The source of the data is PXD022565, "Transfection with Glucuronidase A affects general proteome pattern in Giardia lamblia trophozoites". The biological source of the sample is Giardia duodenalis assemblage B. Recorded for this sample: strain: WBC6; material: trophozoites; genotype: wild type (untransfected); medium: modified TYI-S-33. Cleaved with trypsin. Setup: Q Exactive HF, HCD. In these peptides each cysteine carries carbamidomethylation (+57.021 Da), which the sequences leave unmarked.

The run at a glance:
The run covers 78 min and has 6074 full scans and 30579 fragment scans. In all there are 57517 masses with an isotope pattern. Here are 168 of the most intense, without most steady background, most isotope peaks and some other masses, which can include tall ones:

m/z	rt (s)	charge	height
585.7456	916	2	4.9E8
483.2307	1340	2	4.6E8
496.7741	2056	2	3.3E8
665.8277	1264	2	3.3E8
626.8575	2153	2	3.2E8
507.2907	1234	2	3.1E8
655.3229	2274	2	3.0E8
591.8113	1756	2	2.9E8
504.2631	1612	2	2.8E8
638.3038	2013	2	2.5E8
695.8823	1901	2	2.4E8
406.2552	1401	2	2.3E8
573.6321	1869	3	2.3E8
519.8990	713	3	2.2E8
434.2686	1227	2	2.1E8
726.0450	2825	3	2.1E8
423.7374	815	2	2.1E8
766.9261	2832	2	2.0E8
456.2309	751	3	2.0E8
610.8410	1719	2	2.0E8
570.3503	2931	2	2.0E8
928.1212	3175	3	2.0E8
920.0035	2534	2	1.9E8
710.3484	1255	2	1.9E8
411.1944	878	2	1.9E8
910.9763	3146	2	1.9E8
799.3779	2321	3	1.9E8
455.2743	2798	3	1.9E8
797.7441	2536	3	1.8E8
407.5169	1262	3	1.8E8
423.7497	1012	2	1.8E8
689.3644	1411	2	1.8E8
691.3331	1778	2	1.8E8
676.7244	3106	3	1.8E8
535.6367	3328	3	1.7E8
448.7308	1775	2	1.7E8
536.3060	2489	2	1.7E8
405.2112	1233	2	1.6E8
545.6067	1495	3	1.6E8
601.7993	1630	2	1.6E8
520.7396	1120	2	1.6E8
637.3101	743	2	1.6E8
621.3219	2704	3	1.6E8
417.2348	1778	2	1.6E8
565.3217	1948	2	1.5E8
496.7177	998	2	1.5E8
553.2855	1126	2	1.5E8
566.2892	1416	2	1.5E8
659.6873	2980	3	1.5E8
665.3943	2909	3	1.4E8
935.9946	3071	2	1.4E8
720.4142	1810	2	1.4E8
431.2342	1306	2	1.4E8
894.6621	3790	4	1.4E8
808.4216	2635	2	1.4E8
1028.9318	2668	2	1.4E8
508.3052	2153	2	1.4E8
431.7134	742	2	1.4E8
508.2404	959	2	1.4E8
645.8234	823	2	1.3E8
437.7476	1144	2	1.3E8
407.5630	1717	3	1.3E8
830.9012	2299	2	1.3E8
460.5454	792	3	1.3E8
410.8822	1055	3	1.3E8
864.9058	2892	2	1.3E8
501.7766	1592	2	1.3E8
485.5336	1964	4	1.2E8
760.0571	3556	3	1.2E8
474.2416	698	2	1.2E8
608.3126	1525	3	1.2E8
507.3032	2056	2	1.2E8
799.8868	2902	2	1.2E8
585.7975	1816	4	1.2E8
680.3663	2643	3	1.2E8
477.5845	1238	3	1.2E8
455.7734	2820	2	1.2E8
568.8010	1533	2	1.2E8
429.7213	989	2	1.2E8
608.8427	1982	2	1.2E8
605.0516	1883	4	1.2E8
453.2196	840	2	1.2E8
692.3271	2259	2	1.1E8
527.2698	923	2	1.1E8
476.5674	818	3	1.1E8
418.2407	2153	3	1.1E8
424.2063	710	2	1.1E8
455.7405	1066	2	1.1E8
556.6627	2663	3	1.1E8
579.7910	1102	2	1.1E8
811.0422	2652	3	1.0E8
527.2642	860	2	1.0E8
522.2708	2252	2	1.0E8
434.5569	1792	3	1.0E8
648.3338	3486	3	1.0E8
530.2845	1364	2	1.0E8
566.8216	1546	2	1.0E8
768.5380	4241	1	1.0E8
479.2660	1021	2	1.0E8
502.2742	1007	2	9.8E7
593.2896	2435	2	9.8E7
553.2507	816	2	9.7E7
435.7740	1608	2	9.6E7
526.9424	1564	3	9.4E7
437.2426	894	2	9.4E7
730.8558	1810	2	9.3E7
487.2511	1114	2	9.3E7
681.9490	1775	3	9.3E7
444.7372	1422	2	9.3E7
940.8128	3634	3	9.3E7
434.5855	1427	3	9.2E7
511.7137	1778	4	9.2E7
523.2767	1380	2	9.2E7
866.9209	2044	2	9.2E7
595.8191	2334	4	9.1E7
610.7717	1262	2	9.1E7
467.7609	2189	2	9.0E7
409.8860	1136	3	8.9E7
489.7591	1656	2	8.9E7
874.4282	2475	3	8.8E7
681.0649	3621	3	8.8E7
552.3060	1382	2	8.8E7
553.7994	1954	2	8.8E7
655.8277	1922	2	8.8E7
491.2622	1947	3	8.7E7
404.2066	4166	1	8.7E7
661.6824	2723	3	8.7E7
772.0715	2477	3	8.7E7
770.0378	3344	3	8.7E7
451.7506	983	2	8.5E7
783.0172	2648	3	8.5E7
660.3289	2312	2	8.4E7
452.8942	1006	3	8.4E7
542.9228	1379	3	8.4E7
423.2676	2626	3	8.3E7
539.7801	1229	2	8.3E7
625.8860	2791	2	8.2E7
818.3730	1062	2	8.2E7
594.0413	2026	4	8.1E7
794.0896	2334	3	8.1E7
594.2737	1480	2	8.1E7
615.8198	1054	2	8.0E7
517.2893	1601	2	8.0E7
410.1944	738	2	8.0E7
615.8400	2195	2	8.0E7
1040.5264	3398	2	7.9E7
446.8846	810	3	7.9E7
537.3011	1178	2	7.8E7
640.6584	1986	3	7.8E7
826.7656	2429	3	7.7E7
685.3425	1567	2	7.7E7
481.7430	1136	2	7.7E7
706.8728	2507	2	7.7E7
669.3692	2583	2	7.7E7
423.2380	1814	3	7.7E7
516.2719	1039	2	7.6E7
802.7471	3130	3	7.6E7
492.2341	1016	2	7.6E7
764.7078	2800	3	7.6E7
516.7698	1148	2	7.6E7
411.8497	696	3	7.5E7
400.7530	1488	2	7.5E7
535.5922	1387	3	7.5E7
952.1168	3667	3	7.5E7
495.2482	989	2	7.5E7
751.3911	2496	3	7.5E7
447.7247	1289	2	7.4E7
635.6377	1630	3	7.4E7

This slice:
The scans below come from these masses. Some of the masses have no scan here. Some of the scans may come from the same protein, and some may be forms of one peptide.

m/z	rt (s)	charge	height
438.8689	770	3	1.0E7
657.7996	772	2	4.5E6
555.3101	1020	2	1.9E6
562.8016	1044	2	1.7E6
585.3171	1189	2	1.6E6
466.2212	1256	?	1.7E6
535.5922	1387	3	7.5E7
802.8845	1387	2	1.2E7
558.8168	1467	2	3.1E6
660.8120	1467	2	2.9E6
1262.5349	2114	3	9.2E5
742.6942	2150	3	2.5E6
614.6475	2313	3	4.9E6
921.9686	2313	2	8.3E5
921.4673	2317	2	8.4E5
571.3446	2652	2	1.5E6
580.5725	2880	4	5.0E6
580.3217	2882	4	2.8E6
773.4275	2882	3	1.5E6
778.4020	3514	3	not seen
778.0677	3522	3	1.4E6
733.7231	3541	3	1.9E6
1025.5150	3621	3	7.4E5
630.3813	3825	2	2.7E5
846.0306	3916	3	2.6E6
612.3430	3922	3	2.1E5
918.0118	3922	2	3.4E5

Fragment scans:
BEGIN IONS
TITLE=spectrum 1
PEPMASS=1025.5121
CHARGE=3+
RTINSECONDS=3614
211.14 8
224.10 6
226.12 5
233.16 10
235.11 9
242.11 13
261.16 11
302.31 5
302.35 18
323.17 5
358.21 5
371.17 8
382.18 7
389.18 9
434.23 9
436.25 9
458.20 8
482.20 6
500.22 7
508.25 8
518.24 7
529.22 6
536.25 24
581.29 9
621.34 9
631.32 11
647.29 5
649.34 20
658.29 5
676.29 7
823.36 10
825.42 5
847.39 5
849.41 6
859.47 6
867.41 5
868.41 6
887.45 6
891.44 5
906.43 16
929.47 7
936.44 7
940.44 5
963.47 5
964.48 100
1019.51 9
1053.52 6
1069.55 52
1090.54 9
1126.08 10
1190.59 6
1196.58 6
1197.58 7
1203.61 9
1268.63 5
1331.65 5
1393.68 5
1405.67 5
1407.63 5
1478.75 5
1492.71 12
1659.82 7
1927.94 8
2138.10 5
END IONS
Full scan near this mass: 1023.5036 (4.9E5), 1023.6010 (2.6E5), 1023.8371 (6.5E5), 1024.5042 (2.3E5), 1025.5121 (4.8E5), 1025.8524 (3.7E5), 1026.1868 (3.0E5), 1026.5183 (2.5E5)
Candidates:
#1 SAEPGSFFIPLPGPAISSQHLEMVFSAEK via the M+1 peak - near certain
Ions assigned: 964.48 = y18 2+, 1069.55 = y20 2+, 649.34 = internal PGSFFI, 242.11 = internal PGS, 1492.71 = y13, 261.16 = internal FI, 233.16 = internal FI-CO, 1126.08 = y21 2+, 823.36 = b8, 235.11 = internal SF, 389.18 = internal PGSF, 434.23 = y4, 436.25 = internal PGPAI, 581.29 = y5, 1019.51 = precursor-NH3 3+, 1927.94 = y18, 211.14 = internal IP, 676.29 = b7, 1659.82 = y15-NH3, 936.44 = b9, 929.47 = y26 3+, 1197.58 = b23 2+, 382.18 = internal SFF, 887.45 = y16 2+, 529.22 = b6, 1190.59 = y10, 1053.52 = y9, 224.10 = internal PGS-H2O, 323.17 = internal PGPA, 226.12 = internal GPA, 658.29 = b7-H2O, 940.44 = y8, 2138.10 = y20, 1405.67 = y12, 358.21 = internal FIP

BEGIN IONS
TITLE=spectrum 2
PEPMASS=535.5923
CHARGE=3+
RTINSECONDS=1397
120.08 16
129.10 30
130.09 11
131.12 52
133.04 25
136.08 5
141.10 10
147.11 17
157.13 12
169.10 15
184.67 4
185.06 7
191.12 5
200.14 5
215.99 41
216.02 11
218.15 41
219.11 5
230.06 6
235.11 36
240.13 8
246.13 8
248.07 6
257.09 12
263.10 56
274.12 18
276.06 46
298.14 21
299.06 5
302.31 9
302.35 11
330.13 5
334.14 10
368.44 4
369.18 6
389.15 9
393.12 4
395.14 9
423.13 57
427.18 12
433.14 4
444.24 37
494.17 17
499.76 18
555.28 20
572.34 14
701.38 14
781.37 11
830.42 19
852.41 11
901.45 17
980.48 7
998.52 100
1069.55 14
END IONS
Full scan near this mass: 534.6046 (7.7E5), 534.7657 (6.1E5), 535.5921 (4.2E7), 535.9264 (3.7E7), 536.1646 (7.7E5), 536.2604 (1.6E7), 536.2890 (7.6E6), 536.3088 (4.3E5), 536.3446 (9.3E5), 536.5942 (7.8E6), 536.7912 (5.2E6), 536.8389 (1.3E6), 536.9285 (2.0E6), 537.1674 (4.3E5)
Candidates:
#1 ICDFAPAEEKPEAK - near certain
Ions assigned: 998.52 = y9, 423.13 = internal CDF, 218.15 = y2, 444.24 = y4, 129.10 = y1-H2O, 133.04 = immonium C(cam), 298.14 = internal PAE, 555.28 = internal PAEEK, 830.42 = y7, 274.12 = b2, 499.76 = y9 2+, 147.11 = y1, 901.45 = y8, 494.17 = internal CDFA, 120.08 = immonium F, 1069.55 = y10, 572.34 = y5, 701.38 = y6, 427.18 = internal PAEE, 130.09 = y1-NH3, 334.14 = internal DFA, 389.15 = b3, 240.13 = internal APA, 246.13 = a2, 369.18 = internal APAE, 330.13 = internal AEE, 200.14 = y2-H2O

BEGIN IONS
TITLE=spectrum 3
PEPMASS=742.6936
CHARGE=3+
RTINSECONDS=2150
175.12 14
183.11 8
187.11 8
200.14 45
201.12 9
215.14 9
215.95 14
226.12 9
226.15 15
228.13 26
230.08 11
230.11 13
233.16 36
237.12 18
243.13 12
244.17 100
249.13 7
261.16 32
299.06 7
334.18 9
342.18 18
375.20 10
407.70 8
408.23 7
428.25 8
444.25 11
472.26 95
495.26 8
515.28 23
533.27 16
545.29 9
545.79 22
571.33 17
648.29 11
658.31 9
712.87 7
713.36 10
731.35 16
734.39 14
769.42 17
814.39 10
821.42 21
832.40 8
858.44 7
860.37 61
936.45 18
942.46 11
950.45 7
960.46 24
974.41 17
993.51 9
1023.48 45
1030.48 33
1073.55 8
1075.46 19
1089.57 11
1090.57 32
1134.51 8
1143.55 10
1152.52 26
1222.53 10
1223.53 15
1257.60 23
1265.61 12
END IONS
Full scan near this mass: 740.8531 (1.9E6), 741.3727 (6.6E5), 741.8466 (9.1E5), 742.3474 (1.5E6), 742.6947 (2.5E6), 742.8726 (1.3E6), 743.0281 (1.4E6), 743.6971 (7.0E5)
Candidates:
#1 SDKLASETQLESDSYVPMPK via the M+1 peak - near certain
Ions assigned: 244.17 = y2, 472.26 = y4, 1023.48 = y9, 1152.52 = y10, 960.46 = b9, 515.28 = b5, 821.42 = y7, 936.45 = y8, 571.33 = y5, 731.35 = b7, 226.15 = y2-H2O, 734.39 = y6, 230.11 = internal TQ, 243.13 = internal LE, 1265.61 = y11, 444.25 = b4, 942.46 = b9-H2O, 814.39 = b8-H2O, 375.20 = y3, 215.14 = internal LE-CO, 1073.55 = b10, 832.40 = b8, 1134.51 = y10-H2O, 407.70 = b8-H2O 2+, 428.25 = internal DKLA

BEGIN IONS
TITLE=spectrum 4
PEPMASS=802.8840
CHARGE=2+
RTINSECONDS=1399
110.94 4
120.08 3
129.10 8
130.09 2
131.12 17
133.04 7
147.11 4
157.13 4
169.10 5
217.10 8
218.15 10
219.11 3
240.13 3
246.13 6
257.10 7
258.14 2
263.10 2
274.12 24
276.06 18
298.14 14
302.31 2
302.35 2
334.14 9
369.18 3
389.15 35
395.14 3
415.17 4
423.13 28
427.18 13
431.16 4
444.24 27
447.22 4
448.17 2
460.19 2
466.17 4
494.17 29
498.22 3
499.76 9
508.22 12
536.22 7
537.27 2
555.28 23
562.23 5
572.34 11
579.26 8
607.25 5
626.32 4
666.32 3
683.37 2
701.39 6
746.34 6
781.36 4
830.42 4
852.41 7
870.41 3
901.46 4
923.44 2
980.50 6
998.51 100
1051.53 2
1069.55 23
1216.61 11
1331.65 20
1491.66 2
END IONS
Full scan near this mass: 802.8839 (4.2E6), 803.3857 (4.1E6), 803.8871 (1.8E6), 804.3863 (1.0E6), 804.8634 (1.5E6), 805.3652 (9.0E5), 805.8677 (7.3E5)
Same neutral mass as scan 2, in a different charge state and at about the same time. Recurring here: that scan's y4, y5, y6, y7, y8, y9, y9 2+ and y10.
Candidates:
#1 ICDFAPAEEKPEAK - near certain
Ions assigned: 998.51 = y9, 389.15 = b3, 494.17 = internal CDFA, 423.13 = internal CDF, 444.24 = y4, 274.12 = b2, 555.28 = internal PAEEK, 1069.55 = y10, 1331.65 = y12, 276.06 = internal CD, 298.14 = internal PAE, 427.18 = internal PAEE, 508.22 = a4, 1216.61 = y11, 572.34 = y5, 218.15 = y2, 334.14 = internal DFA, 499.76 = y9 2+, 129.10 = y1-H2O, 579.26 = a5, 133.04 = immonium C(cam), 536.22 = b4, 701.39 = y6, 746.34 = y13 2+, 246.13 = a2, 980.50 = y9-H2O, 607.25 = b5, 169.10 = internal AP, 901.46 = y8, 147.11 = y1, 830.42 = y7, 369.18 = internal APAE, 666.32 = y12 2+, 219.11 = internal FA, 240.13 = internal APA, 120.08 = immonium F, 130.09 = y1-NH3, 258.14 = internal EK, 683.37 = y6-H2O, 263.10 = internal DF

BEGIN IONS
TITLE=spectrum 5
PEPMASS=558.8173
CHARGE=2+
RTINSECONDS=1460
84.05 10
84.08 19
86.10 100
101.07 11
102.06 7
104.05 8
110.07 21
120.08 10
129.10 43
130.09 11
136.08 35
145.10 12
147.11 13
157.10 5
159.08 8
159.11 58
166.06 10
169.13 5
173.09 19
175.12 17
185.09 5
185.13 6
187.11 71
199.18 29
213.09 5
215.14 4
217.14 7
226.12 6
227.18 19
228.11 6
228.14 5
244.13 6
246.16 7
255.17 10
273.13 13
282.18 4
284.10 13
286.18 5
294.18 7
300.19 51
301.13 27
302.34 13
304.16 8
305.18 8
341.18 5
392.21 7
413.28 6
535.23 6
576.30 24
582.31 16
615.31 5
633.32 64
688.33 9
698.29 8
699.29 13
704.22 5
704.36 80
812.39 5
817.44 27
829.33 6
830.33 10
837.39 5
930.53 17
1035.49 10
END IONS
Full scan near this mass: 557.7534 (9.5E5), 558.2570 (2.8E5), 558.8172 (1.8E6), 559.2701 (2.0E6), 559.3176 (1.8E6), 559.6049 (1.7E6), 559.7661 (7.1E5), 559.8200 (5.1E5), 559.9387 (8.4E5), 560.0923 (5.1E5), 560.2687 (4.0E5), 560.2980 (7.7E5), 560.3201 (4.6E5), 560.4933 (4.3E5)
Candidates:
#1 SVLLAGPSSTGK - near certain
Ions assigned: 86.10 = immonium L/I, 704.36 = y8, 187.11 = b2, 633.32 = y7, 159.11 = a2, 300.19 = b3, 129.10 = y1-H2O, 199.18 = internal LL-CO, 817.44 = y9, 576.30 = y6, 227.18 = internal LL, 84.08 = immonium K-NH3, 930.53 = y10, 147.11 = y1, 130.09 = y1-NH3, 305.18 = y3, 159.08 = internal TG, 392.21 = y4, 185.13 = internal LA, 226.12 = internal AGP, 413.28 = b4, 185.09 = internal PS, 615.31 = y7-H2O, 157.10 = internal PS-CO, 282.18 = b3-H2O

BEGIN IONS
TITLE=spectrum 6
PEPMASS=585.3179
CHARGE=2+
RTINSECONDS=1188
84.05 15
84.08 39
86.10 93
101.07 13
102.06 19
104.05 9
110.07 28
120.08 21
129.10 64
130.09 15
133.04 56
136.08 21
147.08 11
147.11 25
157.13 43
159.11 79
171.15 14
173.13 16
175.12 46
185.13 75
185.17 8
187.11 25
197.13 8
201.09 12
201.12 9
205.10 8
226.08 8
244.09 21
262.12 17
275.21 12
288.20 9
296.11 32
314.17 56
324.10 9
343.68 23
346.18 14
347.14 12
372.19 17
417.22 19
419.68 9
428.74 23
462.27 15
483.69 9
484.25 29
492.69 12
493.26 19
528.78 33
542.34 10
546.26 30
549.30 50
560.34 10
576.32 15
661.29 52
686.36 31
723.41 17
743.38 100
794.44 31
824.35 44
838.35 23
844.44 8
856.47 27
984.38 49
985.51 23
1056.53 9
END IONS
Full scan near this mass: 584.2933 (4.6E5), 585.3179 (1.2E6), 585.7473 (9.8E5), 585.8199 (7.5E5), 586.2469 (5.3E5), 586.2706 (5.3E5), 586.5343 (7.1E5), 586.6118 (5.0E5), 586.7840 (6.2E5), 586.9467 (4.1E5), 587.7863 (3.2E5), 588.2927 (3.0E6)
Candidates:
#1 LAELGHSSSLR - near certain
Ions assigned: 743.38 = y7, 86.10 = immonium L/I, 185.13 = b2, 314.17 = b3, 549.30 = y5, 175.12 = y1, 157.13 = a2, 528.78 = y10 2+, 686.36 = y6, 484.25 = y9-H2O 2+, 110.07 = immonium H, 856.47 = y8, 428.74 = y8 2+, 343.68 = y6 2+, 985.51 = y9, 102.06 = immonium E, 493.26 = y9 2+, 372.19 = y7 2+, 173.13 = internal SL-CO, 576.32 = precursor-H2O 2+, 84.05 = immonium E-H2O, 462.27 = y4, 201.09 = internal AE, 201.12 = internal SL, 1056.53 = y10, 288.20 = y2
Probable second peptide in the scan: SVCYDEAGNR [z=2] - 187.11 = b2, 346.18 = y3, 347.14 = b3, 417.22 = y4, 546.26 = y5, 661.29 = y6, 824.35 = y7, 984.38 = y8

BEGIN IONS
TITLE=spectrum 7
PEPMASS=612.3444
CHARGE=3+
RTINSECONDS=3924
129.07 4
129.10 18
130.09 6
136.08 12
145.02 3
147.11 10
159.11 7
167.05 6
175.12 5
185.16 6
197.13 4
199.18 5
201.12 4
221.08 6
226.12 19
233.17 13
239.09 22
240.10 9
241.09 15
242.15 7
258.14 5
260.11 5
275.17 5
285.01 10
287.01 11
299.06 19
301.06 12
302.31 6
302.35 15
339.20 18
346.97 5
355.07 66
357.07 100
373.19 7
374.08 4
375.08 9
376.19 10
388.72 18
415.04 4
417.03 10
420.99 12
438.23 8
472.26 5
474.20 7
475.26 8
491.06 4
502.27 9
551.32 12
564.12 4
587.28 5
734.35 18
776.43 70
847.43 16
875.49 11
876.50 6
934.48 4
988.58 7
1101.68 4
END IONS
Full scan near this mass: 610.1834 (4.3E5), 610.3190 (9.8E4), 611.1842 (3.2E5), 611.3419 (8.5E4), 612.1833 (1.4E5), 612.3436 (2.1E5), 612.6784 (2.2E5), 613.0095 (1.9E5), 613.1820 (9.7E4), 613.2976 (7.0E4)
Candidates:
#1 LFDVMQILVPQLYQK - near certain
Ions assigned: 776.43 = y6, 388.72 = y6 2+, 734.35 = b6, 339.20 = internal PQL, 129.10 = y1-H2O, 847.43 = b7, 233.17 = a2, 136.08 = immonium Y, 551.32 = y4, 875.49 = y7, 147.11 = y1, 376.19 = b3, 502.27 = internal PQLY, 475.26 = b4, 438.23 = y3, 988.58 = y8, 373.19 = internal MQI, 474.20 = internal DVMQ, 130.09 = y1-NH3, 258.14 = y2-NH3, 275.17 = y2, 472.26 = internal VMQI, 1101.68 = y9

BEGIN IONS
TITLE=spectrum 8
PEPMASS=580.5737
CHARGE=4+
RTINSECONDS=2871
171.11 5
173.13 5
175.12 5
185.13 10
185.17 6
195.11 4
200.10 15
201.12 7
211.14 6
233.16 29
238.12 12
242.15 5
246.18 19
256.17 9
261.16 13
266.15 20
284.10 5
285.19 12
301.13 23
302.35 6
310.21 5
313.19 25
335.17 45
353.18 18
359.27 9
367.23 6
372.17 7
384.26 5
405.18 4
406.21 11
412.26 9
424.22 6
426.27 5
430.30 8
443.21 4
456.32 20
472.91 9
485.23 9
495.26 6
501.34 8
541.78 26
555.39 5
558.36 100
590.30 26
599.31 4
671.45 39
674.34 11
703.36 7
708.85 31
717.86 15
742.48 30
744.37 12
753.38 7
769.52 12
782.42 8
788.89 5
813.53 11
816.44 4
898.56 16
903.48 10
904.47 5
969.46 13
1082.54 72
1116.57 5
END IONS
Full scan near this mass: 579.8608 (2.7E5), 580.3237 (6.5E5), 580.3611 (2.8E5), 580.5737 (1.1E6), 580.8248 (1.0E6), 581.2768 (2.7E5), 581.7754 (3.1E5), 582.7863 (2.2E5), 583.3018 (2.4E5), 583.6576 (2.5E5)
Candidates:
#1 YHAALFHELPPASAAALGAALVK via the M+1 peak - near certain
Ions assigned: 558.36 = y6, 1082.54 = b9, 671.45 = y7, 708.85 = b13-H2O 2+, 742.48 = y8, 233.16 = internal LF-CO, 590.30 = b10 2+, 541.78 = b9 2+, 313.19 = internal AALG, 301.13 = b2, 266.15 = internal PPA, 246.18 = y2, 353.18 = internal PPAS, 717.86 = b13 2+, 200.10 = internal GAA, 969.46 = b8, 261.16 = internal LF, 744.37 = b14-H2O 2+, 674.34 = b12 2+, 813.53 = y9, 185.13 = internal AL, 256.17 = internal AAL, 485.23 = b8 2+, 359.27 = y3, 501.34 = y5, 430.30 = y4, 753.38 = b14 2+, 372.17 = b3, 703.36 = b6, 424.22 = internal PPASA, 211.14 = internal LP, 495.26 = internal PPASAA, 171.11 = internal LG, 788.89 = b15 2+, 242.15 = internal ALG, 195.11 = internal PP, 443.21 = b4

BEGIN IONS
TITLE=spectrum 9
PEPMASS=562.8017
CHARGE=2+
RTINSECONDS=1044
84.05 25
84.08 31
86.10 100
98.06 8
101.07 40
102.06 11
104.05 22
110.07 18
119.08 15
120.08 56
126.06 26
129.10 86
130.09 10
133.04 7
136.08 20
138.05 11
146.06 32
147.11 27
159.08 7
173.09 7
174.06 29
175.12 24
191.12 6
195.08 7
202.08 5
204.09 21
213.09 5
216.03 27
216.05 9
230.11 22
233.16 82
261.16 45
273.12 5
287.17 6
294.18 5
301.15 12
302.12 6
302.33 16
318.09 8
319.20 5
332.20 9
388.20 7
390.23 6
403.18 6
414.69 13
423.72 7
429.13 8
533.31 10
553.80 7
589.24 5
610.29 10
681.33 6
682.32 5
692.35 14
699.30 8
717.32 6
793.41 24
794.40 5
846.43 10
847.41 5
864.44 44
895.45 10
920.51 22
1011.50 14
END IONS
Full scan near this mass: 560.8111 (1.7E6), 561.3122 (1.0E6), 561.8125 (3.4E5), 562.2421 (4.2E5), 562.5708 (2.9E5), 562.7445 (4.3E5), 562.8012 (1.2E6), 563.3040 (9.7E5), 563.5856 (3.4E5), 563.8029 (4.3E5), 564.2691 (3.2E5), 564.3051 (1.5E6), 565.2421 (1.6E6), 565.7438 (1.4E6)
Candidates:
#1 IFATQSSATAK - near certain
Ions assigned: 86.10 = immonium L/I, 129.10 = y1-H2O, 233.16 = a2, 120.08 = immonium F, 261.16 = b2, 864.44 = y9, 101.07 = immonium Q, 84.08 = immonium K-NH3, 147.11 = y1, 84.05 = immonium Q-NH3, 793.41 = y8, 230.11 = internal TQ, 1011.50 = y10, 692.35 = y7, 301.15 = internal ATQ, 846.43 = y9-H2O, 130.09 = y1-NH3, 332.20 = b3, 173.09 = internal AT, 388.20 = y8-H2O 2+, 159.08 = internal SA, 423.72 = y9-H2O 2+, 553.80 = precursor-H2O 2+, 390.23 = y4, 319.20 = y3, 847.41 = y9-NH3

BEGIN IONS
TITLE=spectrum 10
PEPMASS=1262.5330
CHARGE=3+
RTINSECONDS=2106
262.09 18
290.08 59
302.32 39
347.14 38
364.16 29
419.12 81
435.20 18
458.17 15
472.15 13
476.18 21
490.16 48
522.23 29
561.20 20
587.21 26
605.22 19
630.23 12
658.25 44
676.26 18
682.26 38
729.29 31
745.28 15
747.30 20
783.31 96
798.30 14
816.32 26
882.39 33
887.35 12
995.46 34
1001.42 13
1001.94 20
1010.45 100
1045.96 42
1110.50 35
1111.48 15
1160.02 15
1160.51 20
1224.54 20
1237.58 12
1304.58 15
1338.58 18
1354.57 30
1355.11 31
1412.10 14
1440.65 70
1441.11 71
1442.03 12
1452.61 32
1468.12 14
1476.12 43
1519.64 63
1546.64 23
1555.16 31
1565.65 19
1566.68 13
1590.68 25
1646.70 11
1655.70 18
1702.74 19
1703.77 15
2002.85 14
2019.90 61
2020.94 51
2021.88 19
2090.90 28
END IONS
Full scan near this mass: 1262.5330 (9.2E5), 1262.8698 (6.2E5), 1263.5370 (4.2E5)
Candidates:
#1 SVCEEAASAGDTCQVEAPGYHLNNNDLVTCSAGCK via the M+1 peak - very likely
#2 SVCEEAASAGDTCQ(deam)VEAPGYHLNNNDLVTCSAGCK - long shot
The 1 Da shift has two readings: isotope or deamidation.
Ions assigned (best match): 1010.45 = y18 2+, 783.31 = y7, 419.12 = internal CEE, 1519.64 = y28 2+, 2019.90 = y18, 290.08 = internal CE, 490.16 = internal CEEA, 658.25 = b6-H2O, 1476.12 = y27 2+, 1045.96 = y19 2+, 682.26 = y6, 347.14 = b3, 1110.50 = y10, 995.46 = y9, 882.39 = y8, 1452.61 = y13, 729.29 = b7-H2O, 1555.16 = y29 2+, 522.23 = y5, 364.16 = y3, 2090.90 = y19, 816.32 = b8-H2O, 587.21 = b5-H2O, 1590.68 = y30 2+, 1546.64 = y29-NH3 2+, 476.18 = b4, 1001.94 = y18-NH3 2+, 747.30 = b7, 1224.54 = y11, 1702.74 = y15, 605.22 = b5, 1338.58 = y12, 676.26 = b6, 262.09 = internal TC, 435.20 = y4, 1160.02 = y21 2+, 458.17 = b4-H2O, 2002.85 = y18-NH3, 1412.10 = y25 2+, 887.35 = b9-H2O, 1646.70 = y31-NH3 2+

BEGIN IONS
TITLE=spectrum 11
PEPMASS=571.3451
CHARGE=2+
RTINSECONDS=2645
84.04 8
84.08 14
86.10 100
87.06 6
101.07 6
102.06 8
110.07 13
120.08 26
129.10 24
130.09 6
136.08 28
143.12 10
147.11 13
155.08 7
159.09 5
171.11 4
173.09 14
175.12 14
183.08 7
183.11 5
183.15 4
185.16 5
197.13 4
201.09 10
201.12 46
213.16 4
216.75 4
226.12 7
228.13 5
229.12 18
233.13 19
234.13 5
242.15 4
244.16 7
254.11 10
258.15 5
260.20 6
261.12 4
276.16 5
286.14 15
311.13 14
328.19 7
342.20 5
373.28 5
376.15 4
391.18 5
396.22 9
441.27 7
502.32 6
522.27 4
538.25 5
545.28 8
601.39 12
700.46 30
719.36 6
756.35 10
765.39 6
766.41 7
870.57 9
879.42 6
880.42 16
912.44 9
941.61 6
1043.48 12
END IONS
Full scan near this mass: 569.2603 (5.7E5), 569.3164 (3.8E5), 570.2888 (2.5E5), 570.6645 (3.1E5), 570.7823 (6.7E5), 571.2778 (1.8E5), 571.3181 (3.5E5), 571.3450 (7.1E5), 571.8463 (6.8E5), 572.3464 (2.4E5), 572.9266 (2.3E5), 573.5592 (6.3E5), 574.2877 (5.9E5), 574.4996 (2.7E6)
Candidates:
#1 EAAGIVVELIK - near certain
Ions assigned: 86.10 = immonium L/I, 700.46 = y6, 129.10 = y1-H2O, 311.13 = b4-H2O, 173.09 = a2, 84.08 = immonium K-NH3, 147.11 = y1, 601.39 = y5, 254.11 = b3-H2O, 201.09 = b2, 870.57 = y8, 84.04 = immonium E-H2O, 102.06 = a1, 441.27 = internal IVVE, 183.08 = b2-H2O, 328.19 = internal VVE, 502.32 = y4, 941.61 = y9, 130.09 = y1-NH3, 260.20 = y2, 373.28 = y3, 342.20 = internal VEL, 242.15 = internal AGI
Probable second peptide in the scan: DLGVAFFDEK [z=2] - 229.12 = b2, 276.16 = y2, 286.14 = b3, 391.18 = y3, 538.25 = y4, 756.35 = y6, 912.44 = y8

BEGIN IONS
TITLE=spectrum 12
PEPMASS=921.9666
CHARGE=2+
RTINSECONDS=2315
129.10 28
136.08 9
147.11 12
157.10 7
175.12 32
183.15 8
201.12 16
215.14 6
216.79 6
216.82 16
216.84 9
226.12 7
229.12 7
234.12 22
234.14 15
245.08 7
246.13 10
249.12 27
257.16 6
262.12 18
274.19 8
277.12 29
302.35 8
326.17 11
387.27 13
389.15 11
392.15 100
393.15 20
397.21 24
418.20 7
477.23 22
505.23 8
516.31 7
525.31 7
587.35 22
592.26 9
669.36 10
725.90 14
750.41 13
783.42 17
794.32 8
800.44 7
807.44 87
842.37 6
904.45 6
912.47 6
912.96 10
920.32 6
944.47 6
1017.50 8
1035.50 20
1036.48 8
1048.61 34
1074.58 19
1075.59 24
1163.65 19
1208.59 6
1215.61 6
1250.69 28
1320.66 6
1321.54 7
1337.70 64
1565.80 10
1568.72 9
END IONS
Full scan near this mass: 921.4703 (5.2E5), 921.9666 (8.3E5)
Candidates:
#1 FEDISSDKLGYAEIVR via the M+1 peak - near certain
Ions assigned: 392.15 = b3, 807.44 = y7, 1337.70 = y12, 1048.61 = y9, 175.12 = y1, 277.12 = b2, 1250.69 = y11, 249.12 = a2, 477.23 = a4, 587.35 = y5, 1035.50 = b9, 1163.65 = y10, 783.42 = y14 2+, 201.12 = internal IS, 725.90 = y13 2+, 750.41 = y6, 387.27 = y3, 669.36 = y12 2+, 1565.80 = y14, 912.96 = precursor-NH3 2+, 136.08 = immonium Y, 592.26 = b5, 505.23 = b4, 274.19 = y2, 794.32 = b7, 1017.50 = b9-H2O, 245.08 = internal ED, 229.12 = internal DI, 516.31 = y4, 418.20 = internal SSDK, 257.16 = y2-NH3, 912.47 = precursor-H2O 2+

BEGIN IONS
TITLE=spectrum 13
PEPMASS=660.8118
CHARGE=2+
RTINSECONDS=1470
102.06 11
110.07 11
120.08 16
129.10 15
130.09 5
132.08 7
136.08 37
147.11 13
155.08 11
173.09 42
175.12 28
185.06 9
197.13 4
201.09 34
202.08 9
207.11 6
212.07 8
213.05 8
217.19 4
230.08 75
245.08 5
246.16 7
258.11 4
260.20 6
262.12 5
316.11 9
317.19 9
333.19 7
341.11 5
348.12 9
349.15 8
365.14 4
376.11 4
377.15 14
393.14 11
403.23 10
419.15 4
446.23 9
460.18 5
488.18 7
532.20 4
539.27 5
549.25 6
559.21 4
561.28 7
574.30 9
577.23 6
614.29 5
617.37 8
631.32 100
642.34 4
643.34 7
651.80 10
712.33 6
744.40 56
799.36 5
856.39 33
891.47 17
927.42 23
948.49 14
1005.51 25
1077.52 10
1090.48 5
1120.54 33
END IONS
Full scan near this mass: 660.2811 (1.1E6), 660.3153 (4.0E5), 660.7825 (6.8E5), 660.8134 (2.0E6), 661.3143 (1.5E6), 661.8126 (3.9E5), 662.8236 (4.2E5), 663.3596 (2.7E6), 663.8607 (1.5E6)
Candidates:
#1 AEDGGFIGQEAAR - near certain
Ions assigned: 631.32 = y6, 744.40 = y7, 173.09 = a2, 201.09 = b2, 1120.54 = y11, 175.12 = y1, 1005.51 = y10, 891.47 = y8, 120.08 = immonium F, 377.15 = internal DGGF, 948.49 = y9, 102.06 = immonium E, 651.80 = precursor-H2O 2+, 317.19 = y3, 574.30 = y5, 446.23 = y4, 316.11 = b3, 246.16 = y2, 577.23 = b6, 245.08 = internal ED, 614.29 = y6-NH3, 262.12 = internal GGF, 559.21 = b6-H2O, 258.11 = internal QE
Probable second peptide in the scan: DNYAGSYCEIK [z=2] - 147.11 = y1, 230.08 = b2, 260.20 = y2, 393.14 = b3, 799.36 = y6, 856.39 = y7, 927.42 = y8

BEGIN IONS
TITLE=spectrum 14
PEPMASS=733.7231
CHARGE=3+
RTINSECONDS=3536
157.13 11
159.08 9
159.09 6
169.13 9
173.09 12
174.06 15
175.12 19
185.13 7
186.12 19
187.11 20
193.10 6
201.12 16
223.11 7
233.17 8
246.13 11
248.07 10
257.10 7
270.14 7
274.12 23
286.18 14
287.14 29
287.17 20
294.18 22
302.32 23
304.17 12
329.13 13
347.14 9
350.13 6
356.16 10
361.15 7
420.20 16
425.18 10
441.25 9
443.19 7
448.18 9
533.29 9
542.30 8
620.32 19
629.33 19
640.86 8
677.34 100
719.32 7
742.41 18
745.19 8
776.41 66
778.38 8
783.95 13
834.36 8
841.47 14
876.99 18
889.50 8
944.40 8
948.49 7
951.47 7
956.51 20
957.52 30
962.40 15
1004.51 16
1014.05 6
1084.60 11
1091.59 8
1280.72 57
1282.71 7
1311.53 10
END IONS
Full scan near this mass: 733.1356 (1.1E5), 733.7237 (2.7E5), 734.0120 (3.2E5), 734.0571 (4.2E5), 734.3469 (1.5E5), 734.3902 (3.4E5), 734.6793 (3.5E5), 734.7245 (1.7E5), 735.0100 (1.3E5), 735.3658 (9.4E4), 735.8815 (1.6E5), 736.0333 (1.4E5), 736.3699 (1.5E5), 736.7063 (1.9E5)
Candidates:
#1 (ac)-MICSVTGKPVKDVLSTFFK - near certain
Ions assigned: 1280.72 = y11, 287.14 = b2, 294.18 = y2, 956.51 = y8, 287.17 = internal TGK, 629.33 = y5, 742.41 = y6, 876.99 = y16 2+, 174.06 = b1, 841.47 = y7, 329.13 = internal CSV-H2O, 783.95 = y14 2+, 1084.60 = y9, 448.18 = internal CSVT, 441.25 = y3, 347.14 = internal CSV, 542.30 = y4, 640.86 = y11 2+, 948.49 = y17-NH3 2+, 361.15 = internal ICS

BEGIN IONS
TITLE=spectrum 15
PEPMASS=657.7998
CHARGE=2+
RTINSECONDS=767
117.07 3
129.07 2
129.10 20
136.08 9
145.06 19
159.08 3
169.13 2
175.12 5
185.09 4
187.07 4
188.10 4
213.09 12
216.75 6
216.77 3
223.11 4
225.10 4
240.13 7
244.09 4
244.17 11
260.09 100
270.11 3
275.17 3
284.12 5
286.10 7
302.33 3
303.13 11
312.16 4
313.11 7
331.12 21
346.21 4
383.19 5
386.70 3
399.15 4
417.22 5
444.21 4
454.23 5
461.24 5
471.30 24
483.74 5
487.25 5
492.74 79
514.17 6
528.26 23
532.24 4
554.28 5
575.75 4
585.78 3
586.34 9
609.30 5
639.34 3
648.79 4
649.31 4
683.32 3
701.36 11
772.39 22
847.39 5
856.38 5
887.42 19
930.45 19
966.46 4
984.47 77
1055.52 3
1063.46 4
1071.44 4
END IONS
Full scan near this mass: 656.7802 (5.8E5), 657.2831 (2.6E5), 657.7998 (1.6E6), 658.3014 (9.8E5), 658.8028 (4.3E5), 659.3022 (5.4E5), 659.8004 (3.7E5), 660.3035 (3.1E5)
Candidates:
#1 SGDAPDADDARPK - near certain
Ions assigned: 260.09 = b3, 492.74 = y9 2+, 984.47 = y9, 471.30 = y4, 528.26 = y10 2+, 772.39 = y7, 331.12 = b4, 129.10 = y1-H2O, 145.06 = b2, 887.42 = y8, 213.09 = internal PD, 303.13 = a4, 701.36 = y6, 244.17 = y2, 586.34 = y5, 313.11 = b4-H2O, 514.17 = internal PDADD, 284.12 = internal DAP, 483.74 = y9-H2O 2+, 185.09 = internal PD-CO, 648.79 = precursor-H2O 2+, 244.09 = internal GDA, 399.15 = internal DAPD, 966.46 = y9-H2O, 187.07 = internal DA, 1071.44 = b11, 444.21 = y8 2+, 159.08 = internal DA-CO, 117.07 = a2, 585.78 = y11 2+, 386.70 = y7 2+, 1055.52 = y10

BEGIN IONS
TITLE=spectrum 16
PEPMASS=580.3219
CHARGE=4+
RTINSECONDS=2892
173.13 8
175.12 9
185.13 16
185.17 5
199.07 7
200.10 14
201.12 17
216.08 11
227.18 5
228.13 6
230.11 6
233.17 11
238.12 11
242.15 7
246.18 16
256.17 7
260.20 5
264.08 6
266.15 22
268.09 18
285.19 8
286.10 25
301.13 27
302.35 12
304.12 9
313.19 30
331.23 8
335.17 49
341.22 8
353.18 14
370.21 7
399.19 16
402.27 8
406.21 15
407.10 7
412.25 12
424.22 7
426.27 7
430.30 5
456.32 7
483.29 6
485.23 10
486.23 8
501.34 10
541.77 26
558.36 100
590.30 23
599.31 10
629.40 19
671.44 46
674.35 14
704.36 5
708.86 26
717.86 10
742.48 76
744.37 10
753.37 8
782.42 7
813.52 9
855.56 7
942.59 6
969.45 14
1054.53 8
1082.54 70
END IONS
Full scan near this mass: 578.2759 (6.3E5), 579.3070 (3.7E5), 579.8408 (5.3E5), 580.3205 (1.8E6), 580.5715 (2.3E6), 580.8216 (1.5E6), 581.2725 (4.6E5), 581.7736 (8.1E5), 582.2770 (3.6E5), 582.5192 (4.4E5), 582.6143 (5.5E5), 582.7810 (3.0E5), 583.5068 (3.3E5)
Candidates:
#1 YHAALFHELPPASAAALGAALVK - near certain
Ions assigned: 558.36 = y6, 742.48 = y8, 1082.54 = b9, 671.44 = y7, 313.19 = internal AALG, 301.13 = b2, 541.77 = b9 2+, 708.86 = b13-H2O 2+, 590.30 = b10 2+, 266.15 = internal PPA, 246.18 = y2, 185.13 = internal AL, 969.45 = b8, 353.18 = internal PPAS, 200.10 = internal GAA, 674.35 = b12 2+, 744.37 = b14-H2O 2+, 485.23 = b8 2+, 717.86 = b13 2+, 501.34 = y5, 813.52 = y9, 753.37 = b14 2+, 424.22 = internal PPASA, 242.15 = internal ALG, 256.17 = internal AAL, 230.11 = internal ASA, 430.30 = y4

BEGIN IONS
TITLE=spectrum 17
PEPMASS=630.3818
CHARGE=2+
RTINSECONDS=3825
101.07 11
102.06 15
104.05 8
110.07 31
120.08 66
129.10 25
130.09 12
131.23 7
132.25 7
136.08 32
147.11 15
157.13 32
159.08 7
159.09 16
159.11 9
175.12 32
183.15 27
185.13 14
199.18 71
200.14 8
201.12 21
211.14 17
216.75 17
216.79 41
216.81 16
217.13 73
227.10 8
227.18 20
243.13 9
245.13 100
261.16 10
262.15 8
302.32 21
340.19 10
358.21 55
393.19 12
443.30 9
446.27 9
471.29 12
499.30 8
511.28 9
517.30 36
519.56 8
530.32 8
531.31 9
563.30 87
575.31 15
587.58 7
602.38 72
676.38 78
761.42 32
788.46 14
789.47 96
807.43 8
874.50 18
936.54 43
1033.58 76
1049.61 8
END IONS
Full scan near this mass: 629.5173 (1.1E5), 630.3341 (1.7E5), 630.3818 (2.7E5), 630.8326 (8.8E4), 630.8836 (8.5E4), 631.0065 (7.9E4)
Candidates:
#1 LIPFLIGLMSR - near certain
Ions assigned: 245.13 = y2-NH3, 789.47 = y7, 563.30 = y5, 676.38 = y6, 1033.58 = y9, 199.18 = a2, 120.08 = immonium F, 358.21 = internal IPF, 936.54 = y8, 517.30 = y9 2+, 175.12 = y1, 183.15 = internal IP-CO, 227.18 = b2, 211.14 = internal IP, 471.29 = b4, 393.19 = y3, 261.16 = internal FL, 443.30 = a4, 104.05 = immonium M, 262.15 = y2

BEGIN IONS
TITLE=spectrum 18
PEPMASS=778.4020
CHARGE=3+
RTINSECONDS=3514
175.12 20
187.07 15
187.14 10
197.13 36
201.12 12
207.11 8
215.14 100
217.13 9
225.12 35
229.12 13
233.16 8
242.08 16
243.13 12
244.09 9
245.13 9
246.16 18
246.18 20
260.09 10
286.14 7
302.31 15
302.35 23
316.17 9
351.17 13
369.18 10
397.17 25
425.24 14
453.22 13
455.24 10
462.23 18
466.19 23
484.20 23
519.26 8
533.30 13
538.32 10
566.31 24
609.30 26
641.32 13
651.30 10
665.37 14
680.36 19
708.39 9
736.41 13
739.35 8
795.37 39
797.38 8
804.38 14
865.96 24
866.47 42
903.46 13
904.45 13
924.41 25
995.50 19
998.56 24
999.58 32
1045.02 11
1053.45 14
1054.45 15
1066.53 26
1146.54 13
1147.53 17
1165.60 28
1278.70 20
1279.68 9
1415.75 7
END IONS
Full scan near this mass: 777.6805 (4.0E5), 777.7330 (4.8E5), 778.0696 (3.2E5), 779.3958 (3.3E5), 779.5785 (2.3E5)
Candidates:
#1 ELGDSVPFAHLVASEVFSAEVK via the M+2 peak - very likely
Ions assigned: 215.14 = a2, 866.47 = y16 2+ isotope, 225.12 = b2-H2O, 1165.60 = y11, 1066.53 = y10, 397.17 = b4-H2O, 566.31 = internal PFAHL, 865.96 = y16 2+, 484.20 = b5-H2O, 246.18 = y2, 1278.70 = y12, 995.50 = y9, 680.36 = y6, 242.08 = internal GDS-H2O, 665.37 = internal PFAHLV, 453.22 = internal PFAH, 533.30 = y5, 243.13 = b2, 1045.02 = y20 2+, 260.09 = internal GDS, 316.17 = internal PFA, 708.39 = y13 2+, 1415.75 = y13

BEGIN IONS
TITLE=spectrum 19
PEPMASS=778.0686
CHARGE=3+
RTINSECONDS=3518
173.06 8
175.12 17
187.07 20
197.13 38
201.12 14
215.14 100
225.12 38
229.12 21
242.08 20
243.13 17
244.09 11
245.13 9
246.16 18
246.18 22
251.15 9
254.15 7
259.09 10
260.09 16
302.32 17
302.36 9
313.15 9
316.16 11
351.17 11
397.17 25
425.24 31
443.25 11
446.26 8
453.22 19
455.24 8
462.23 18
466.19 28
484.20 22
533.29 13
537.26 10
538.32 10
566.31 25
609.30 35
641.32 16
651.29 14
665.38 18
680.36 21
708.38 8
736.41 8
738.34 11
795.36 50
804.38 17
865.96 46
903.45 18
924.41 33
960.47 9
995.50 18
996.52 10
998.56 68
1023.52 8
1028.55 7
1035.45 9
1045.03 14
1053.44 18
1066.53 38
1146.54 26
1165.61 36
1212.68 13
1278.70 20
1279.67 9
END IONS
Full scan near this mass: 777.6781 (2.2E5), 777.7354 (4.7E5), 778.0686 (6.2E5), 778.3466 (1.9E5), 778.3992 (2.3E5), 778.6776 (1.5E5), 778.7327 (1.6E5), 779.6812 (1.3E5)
Candidates:
#1 ELGDSVPFAHLVASEVFSAEVK via the M+1 peak - near certain
Ions assigned: 215.14 = a2, 865.96 = y16 2+, 1066.53 = y10, 225.12 = b2-H2O, 1165.61 = y11, 397.17 = b4-H2O, 566.31 = internal PFAHL, 484.20 = b5-H2O, 246.18 = y2, 680.36 = y6, 1278.70 = y12, 242.08 = internal GDS-H2O, 453.22 = internal PFAH, 665.38 = internal PFAHLV, 995.50 = y9, 243.13 = b2, 260.09 = internal GDS, 1045.03 = y20 2+, 533.29 = y5, 316.16 = internal PFA, 708.38 = y13 2+, 446.26 = y4

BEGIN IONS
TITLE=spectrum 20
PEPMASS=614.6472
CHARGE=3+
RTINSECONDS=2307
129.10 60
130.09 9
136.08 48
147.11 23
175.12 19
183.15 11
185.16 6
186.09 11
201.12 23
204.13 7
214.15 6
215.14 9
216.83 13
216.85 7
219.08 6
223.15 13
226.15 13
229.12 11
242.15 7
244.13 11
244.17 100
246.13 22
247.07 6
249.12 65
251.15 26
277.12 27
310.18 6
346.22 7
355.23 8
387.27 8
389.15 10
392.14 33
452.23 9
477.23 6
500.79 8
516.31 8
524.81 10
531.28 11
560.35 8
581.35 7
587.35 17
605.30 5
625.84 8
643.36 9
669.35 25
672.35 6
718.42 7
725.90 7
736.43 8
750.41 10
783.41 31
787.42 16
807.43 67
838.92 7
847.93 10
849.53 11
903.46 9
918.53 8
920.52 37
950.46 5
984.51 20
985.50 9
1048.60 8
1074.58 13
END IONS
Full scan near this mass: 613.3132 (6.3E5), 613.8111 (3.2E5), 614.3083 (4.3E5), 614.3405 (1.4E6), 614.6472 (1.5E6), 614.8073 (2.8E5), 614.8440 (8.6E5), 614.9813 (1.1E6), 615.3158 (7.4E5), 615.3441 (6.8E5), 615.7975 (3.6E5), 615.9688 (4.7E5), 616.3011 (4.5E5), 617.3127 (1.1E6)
Candidates:
#1 FEDISSDKLGYAEIVR - near certain
Ions assigned: 807.43 = y7, 249.12 = a2, 136.08 = immonium Y, 920.52 = y8, 392.14 = b3, 783.41 = y14 2+, 277.12 = b2, 669.35 = y12 2+, 201.12 = internal IS, 175.12 = y1, 587.35 = y5, 229.12 = internal DI, 244.13 = internal DK, 524.81 = y9 2+, 750.41 = y6, 847.93 = y15 2+, 516.31 = y4, 387.27 = y3, 625.84 = y11 2+, 725.90 = y13 2+, 838.92 = y15-H2O 2+, 477.23 = internal YAEI

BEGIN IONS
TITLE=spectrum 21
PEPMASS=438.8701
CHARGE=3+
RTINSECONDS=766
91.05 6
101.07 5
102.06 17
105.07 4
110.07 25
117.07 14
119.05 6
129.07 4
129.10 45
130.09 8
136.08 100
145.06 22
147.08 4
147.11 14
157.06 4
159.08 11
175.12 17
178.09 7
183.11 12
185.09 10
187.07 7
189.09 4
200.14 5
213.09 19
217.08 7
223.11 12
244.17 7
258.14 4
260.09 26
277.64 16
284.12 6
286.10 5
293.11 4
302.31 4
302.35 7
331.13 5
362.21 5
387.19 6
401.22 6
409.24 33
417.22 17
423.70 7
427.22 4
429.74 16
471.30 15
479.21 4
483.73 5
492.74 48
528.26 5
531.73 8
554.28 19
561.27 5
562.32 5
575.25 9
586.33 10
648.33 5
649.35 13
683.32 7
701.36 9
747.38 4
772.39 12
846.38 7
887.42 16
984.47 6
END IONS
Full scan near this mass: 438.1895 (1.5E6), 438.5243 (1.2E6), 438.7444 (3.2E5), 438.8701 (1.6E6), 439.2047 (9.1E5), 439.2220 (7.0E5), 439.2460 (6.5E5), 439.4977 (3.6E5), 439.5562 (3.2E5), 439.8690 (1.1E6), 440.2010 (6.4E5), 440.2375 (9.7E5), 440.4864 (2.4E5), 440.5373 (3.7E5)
Same neutral mass as scan 15, in a different charge state and at about the same time. Recurring here: scan 15's y4, y5, y6, y7, y8, y9, y9 2+ and y10 2+.
Candidates:
#1 SGDAPDADDARPK - near certain
Ions assigned: 492.74 = y9 2+, 129.10 = y1-H2O, 260.09 = b3, 145.06 = b2, 887.42 = y8, 471.30 = y4, 117.07 = a2, 147.11 = y1, 772.39 = y7, 586.33 = y5, 701.36 = y6, 130.09 = y1-NH3, 244.17 = y2, 284.12 = internal DAP, 984.47 = y9, 331.13 = b4, 528.26 = y10 2+, 483.73 = y9-H2O 2+
Probable second peptide in the scan: YSSEYEHGNAR [z=3] - 175.12 = y1, 417.22 = y4, 554.28 = y5, 683.32 = y6, 846.38 = y7

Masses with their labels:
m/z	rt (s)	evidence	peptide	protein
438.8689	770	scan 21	SGDAPDADDARPK	-
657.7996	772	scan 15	SGDAPDADDARPK	-
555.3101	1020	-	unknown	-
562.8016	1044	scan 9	IFATQSSATAK	-
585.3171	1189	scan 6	LAELGHSSSLR	RuvB-like helicase (A0A132NZS4)
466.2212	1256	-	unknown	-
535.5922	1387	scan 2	ICDFAPAEEKPEAK	-
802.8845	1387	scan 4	ICDFAPAEEKPEAK	-
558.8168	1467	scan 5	SVLLAGPSSTGK	RuvB-like helicase (A0A132NZS4)
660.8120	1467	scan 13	AEDGGFIGQEAAR	RuvB-like helicase (A0A132NZS4)
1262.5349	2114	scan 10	SVCEEAASAGDTCQVEAPGYHLNNNDLVTCSAGCK via the M+1 peak	-
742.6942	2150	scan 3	SDKLASETQLESDSYVPMPK via the M+1 peak	RuvB-like helicase (A0A132NZS4)
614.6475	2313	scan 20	FEDISSDKLGYAEIVR	-
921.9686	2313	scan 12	FEDISSDKLGYAEIVR via the M+1 peak	-
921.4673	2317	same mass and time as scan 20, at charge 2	FEDISSDKLGYAEIVR	-
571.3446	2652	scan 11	EAAGIVVELIK	RuvB-like helicase (A0A132NZS4)
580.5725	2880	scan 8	YHAALFHELPPASAAALGAALVK via the M+1 peak	-
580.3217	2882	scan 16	YHAALFHELPPASAAALGAALVK	-
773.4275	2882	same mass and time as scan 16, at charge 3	YHAALFHELPPASAAALGAALVK	-
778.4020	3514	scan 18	ELGDSVPFAHLVASEVFSAEVK via the M+2 peak	RuvB-like helicase (A0A132NZS4)
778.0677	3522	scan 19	ELGDSVPFAHLVASEVFSAEVK via the M+1 peak	RuvB-like helicase (A0A132NZS4)
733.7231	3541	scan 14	(ac)-MICSVTGKPVKDVLSTFFK	-
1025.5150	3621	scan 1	SAEPGSFFIPLPGPAISSQHLEMVFSAEK via the M+1 peak	-
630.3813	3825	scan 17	LIPFLIGLMSR	-
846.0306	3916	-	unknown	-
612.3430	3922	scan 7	LFDVMQILVPQLYQK	-
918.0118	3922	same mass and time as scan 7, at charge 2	LFDVMQILVPQLYQK	-

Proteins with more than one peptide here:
- Scans 3, 5, 6, 11, 13, 18 and 19: 6 peptides of RuvB-like helicase (QR46_0436, A0A132NZS4). These scans cover residues 35-58, 66-77, 87-108, 207-226 and 395-405 of its 468 residues.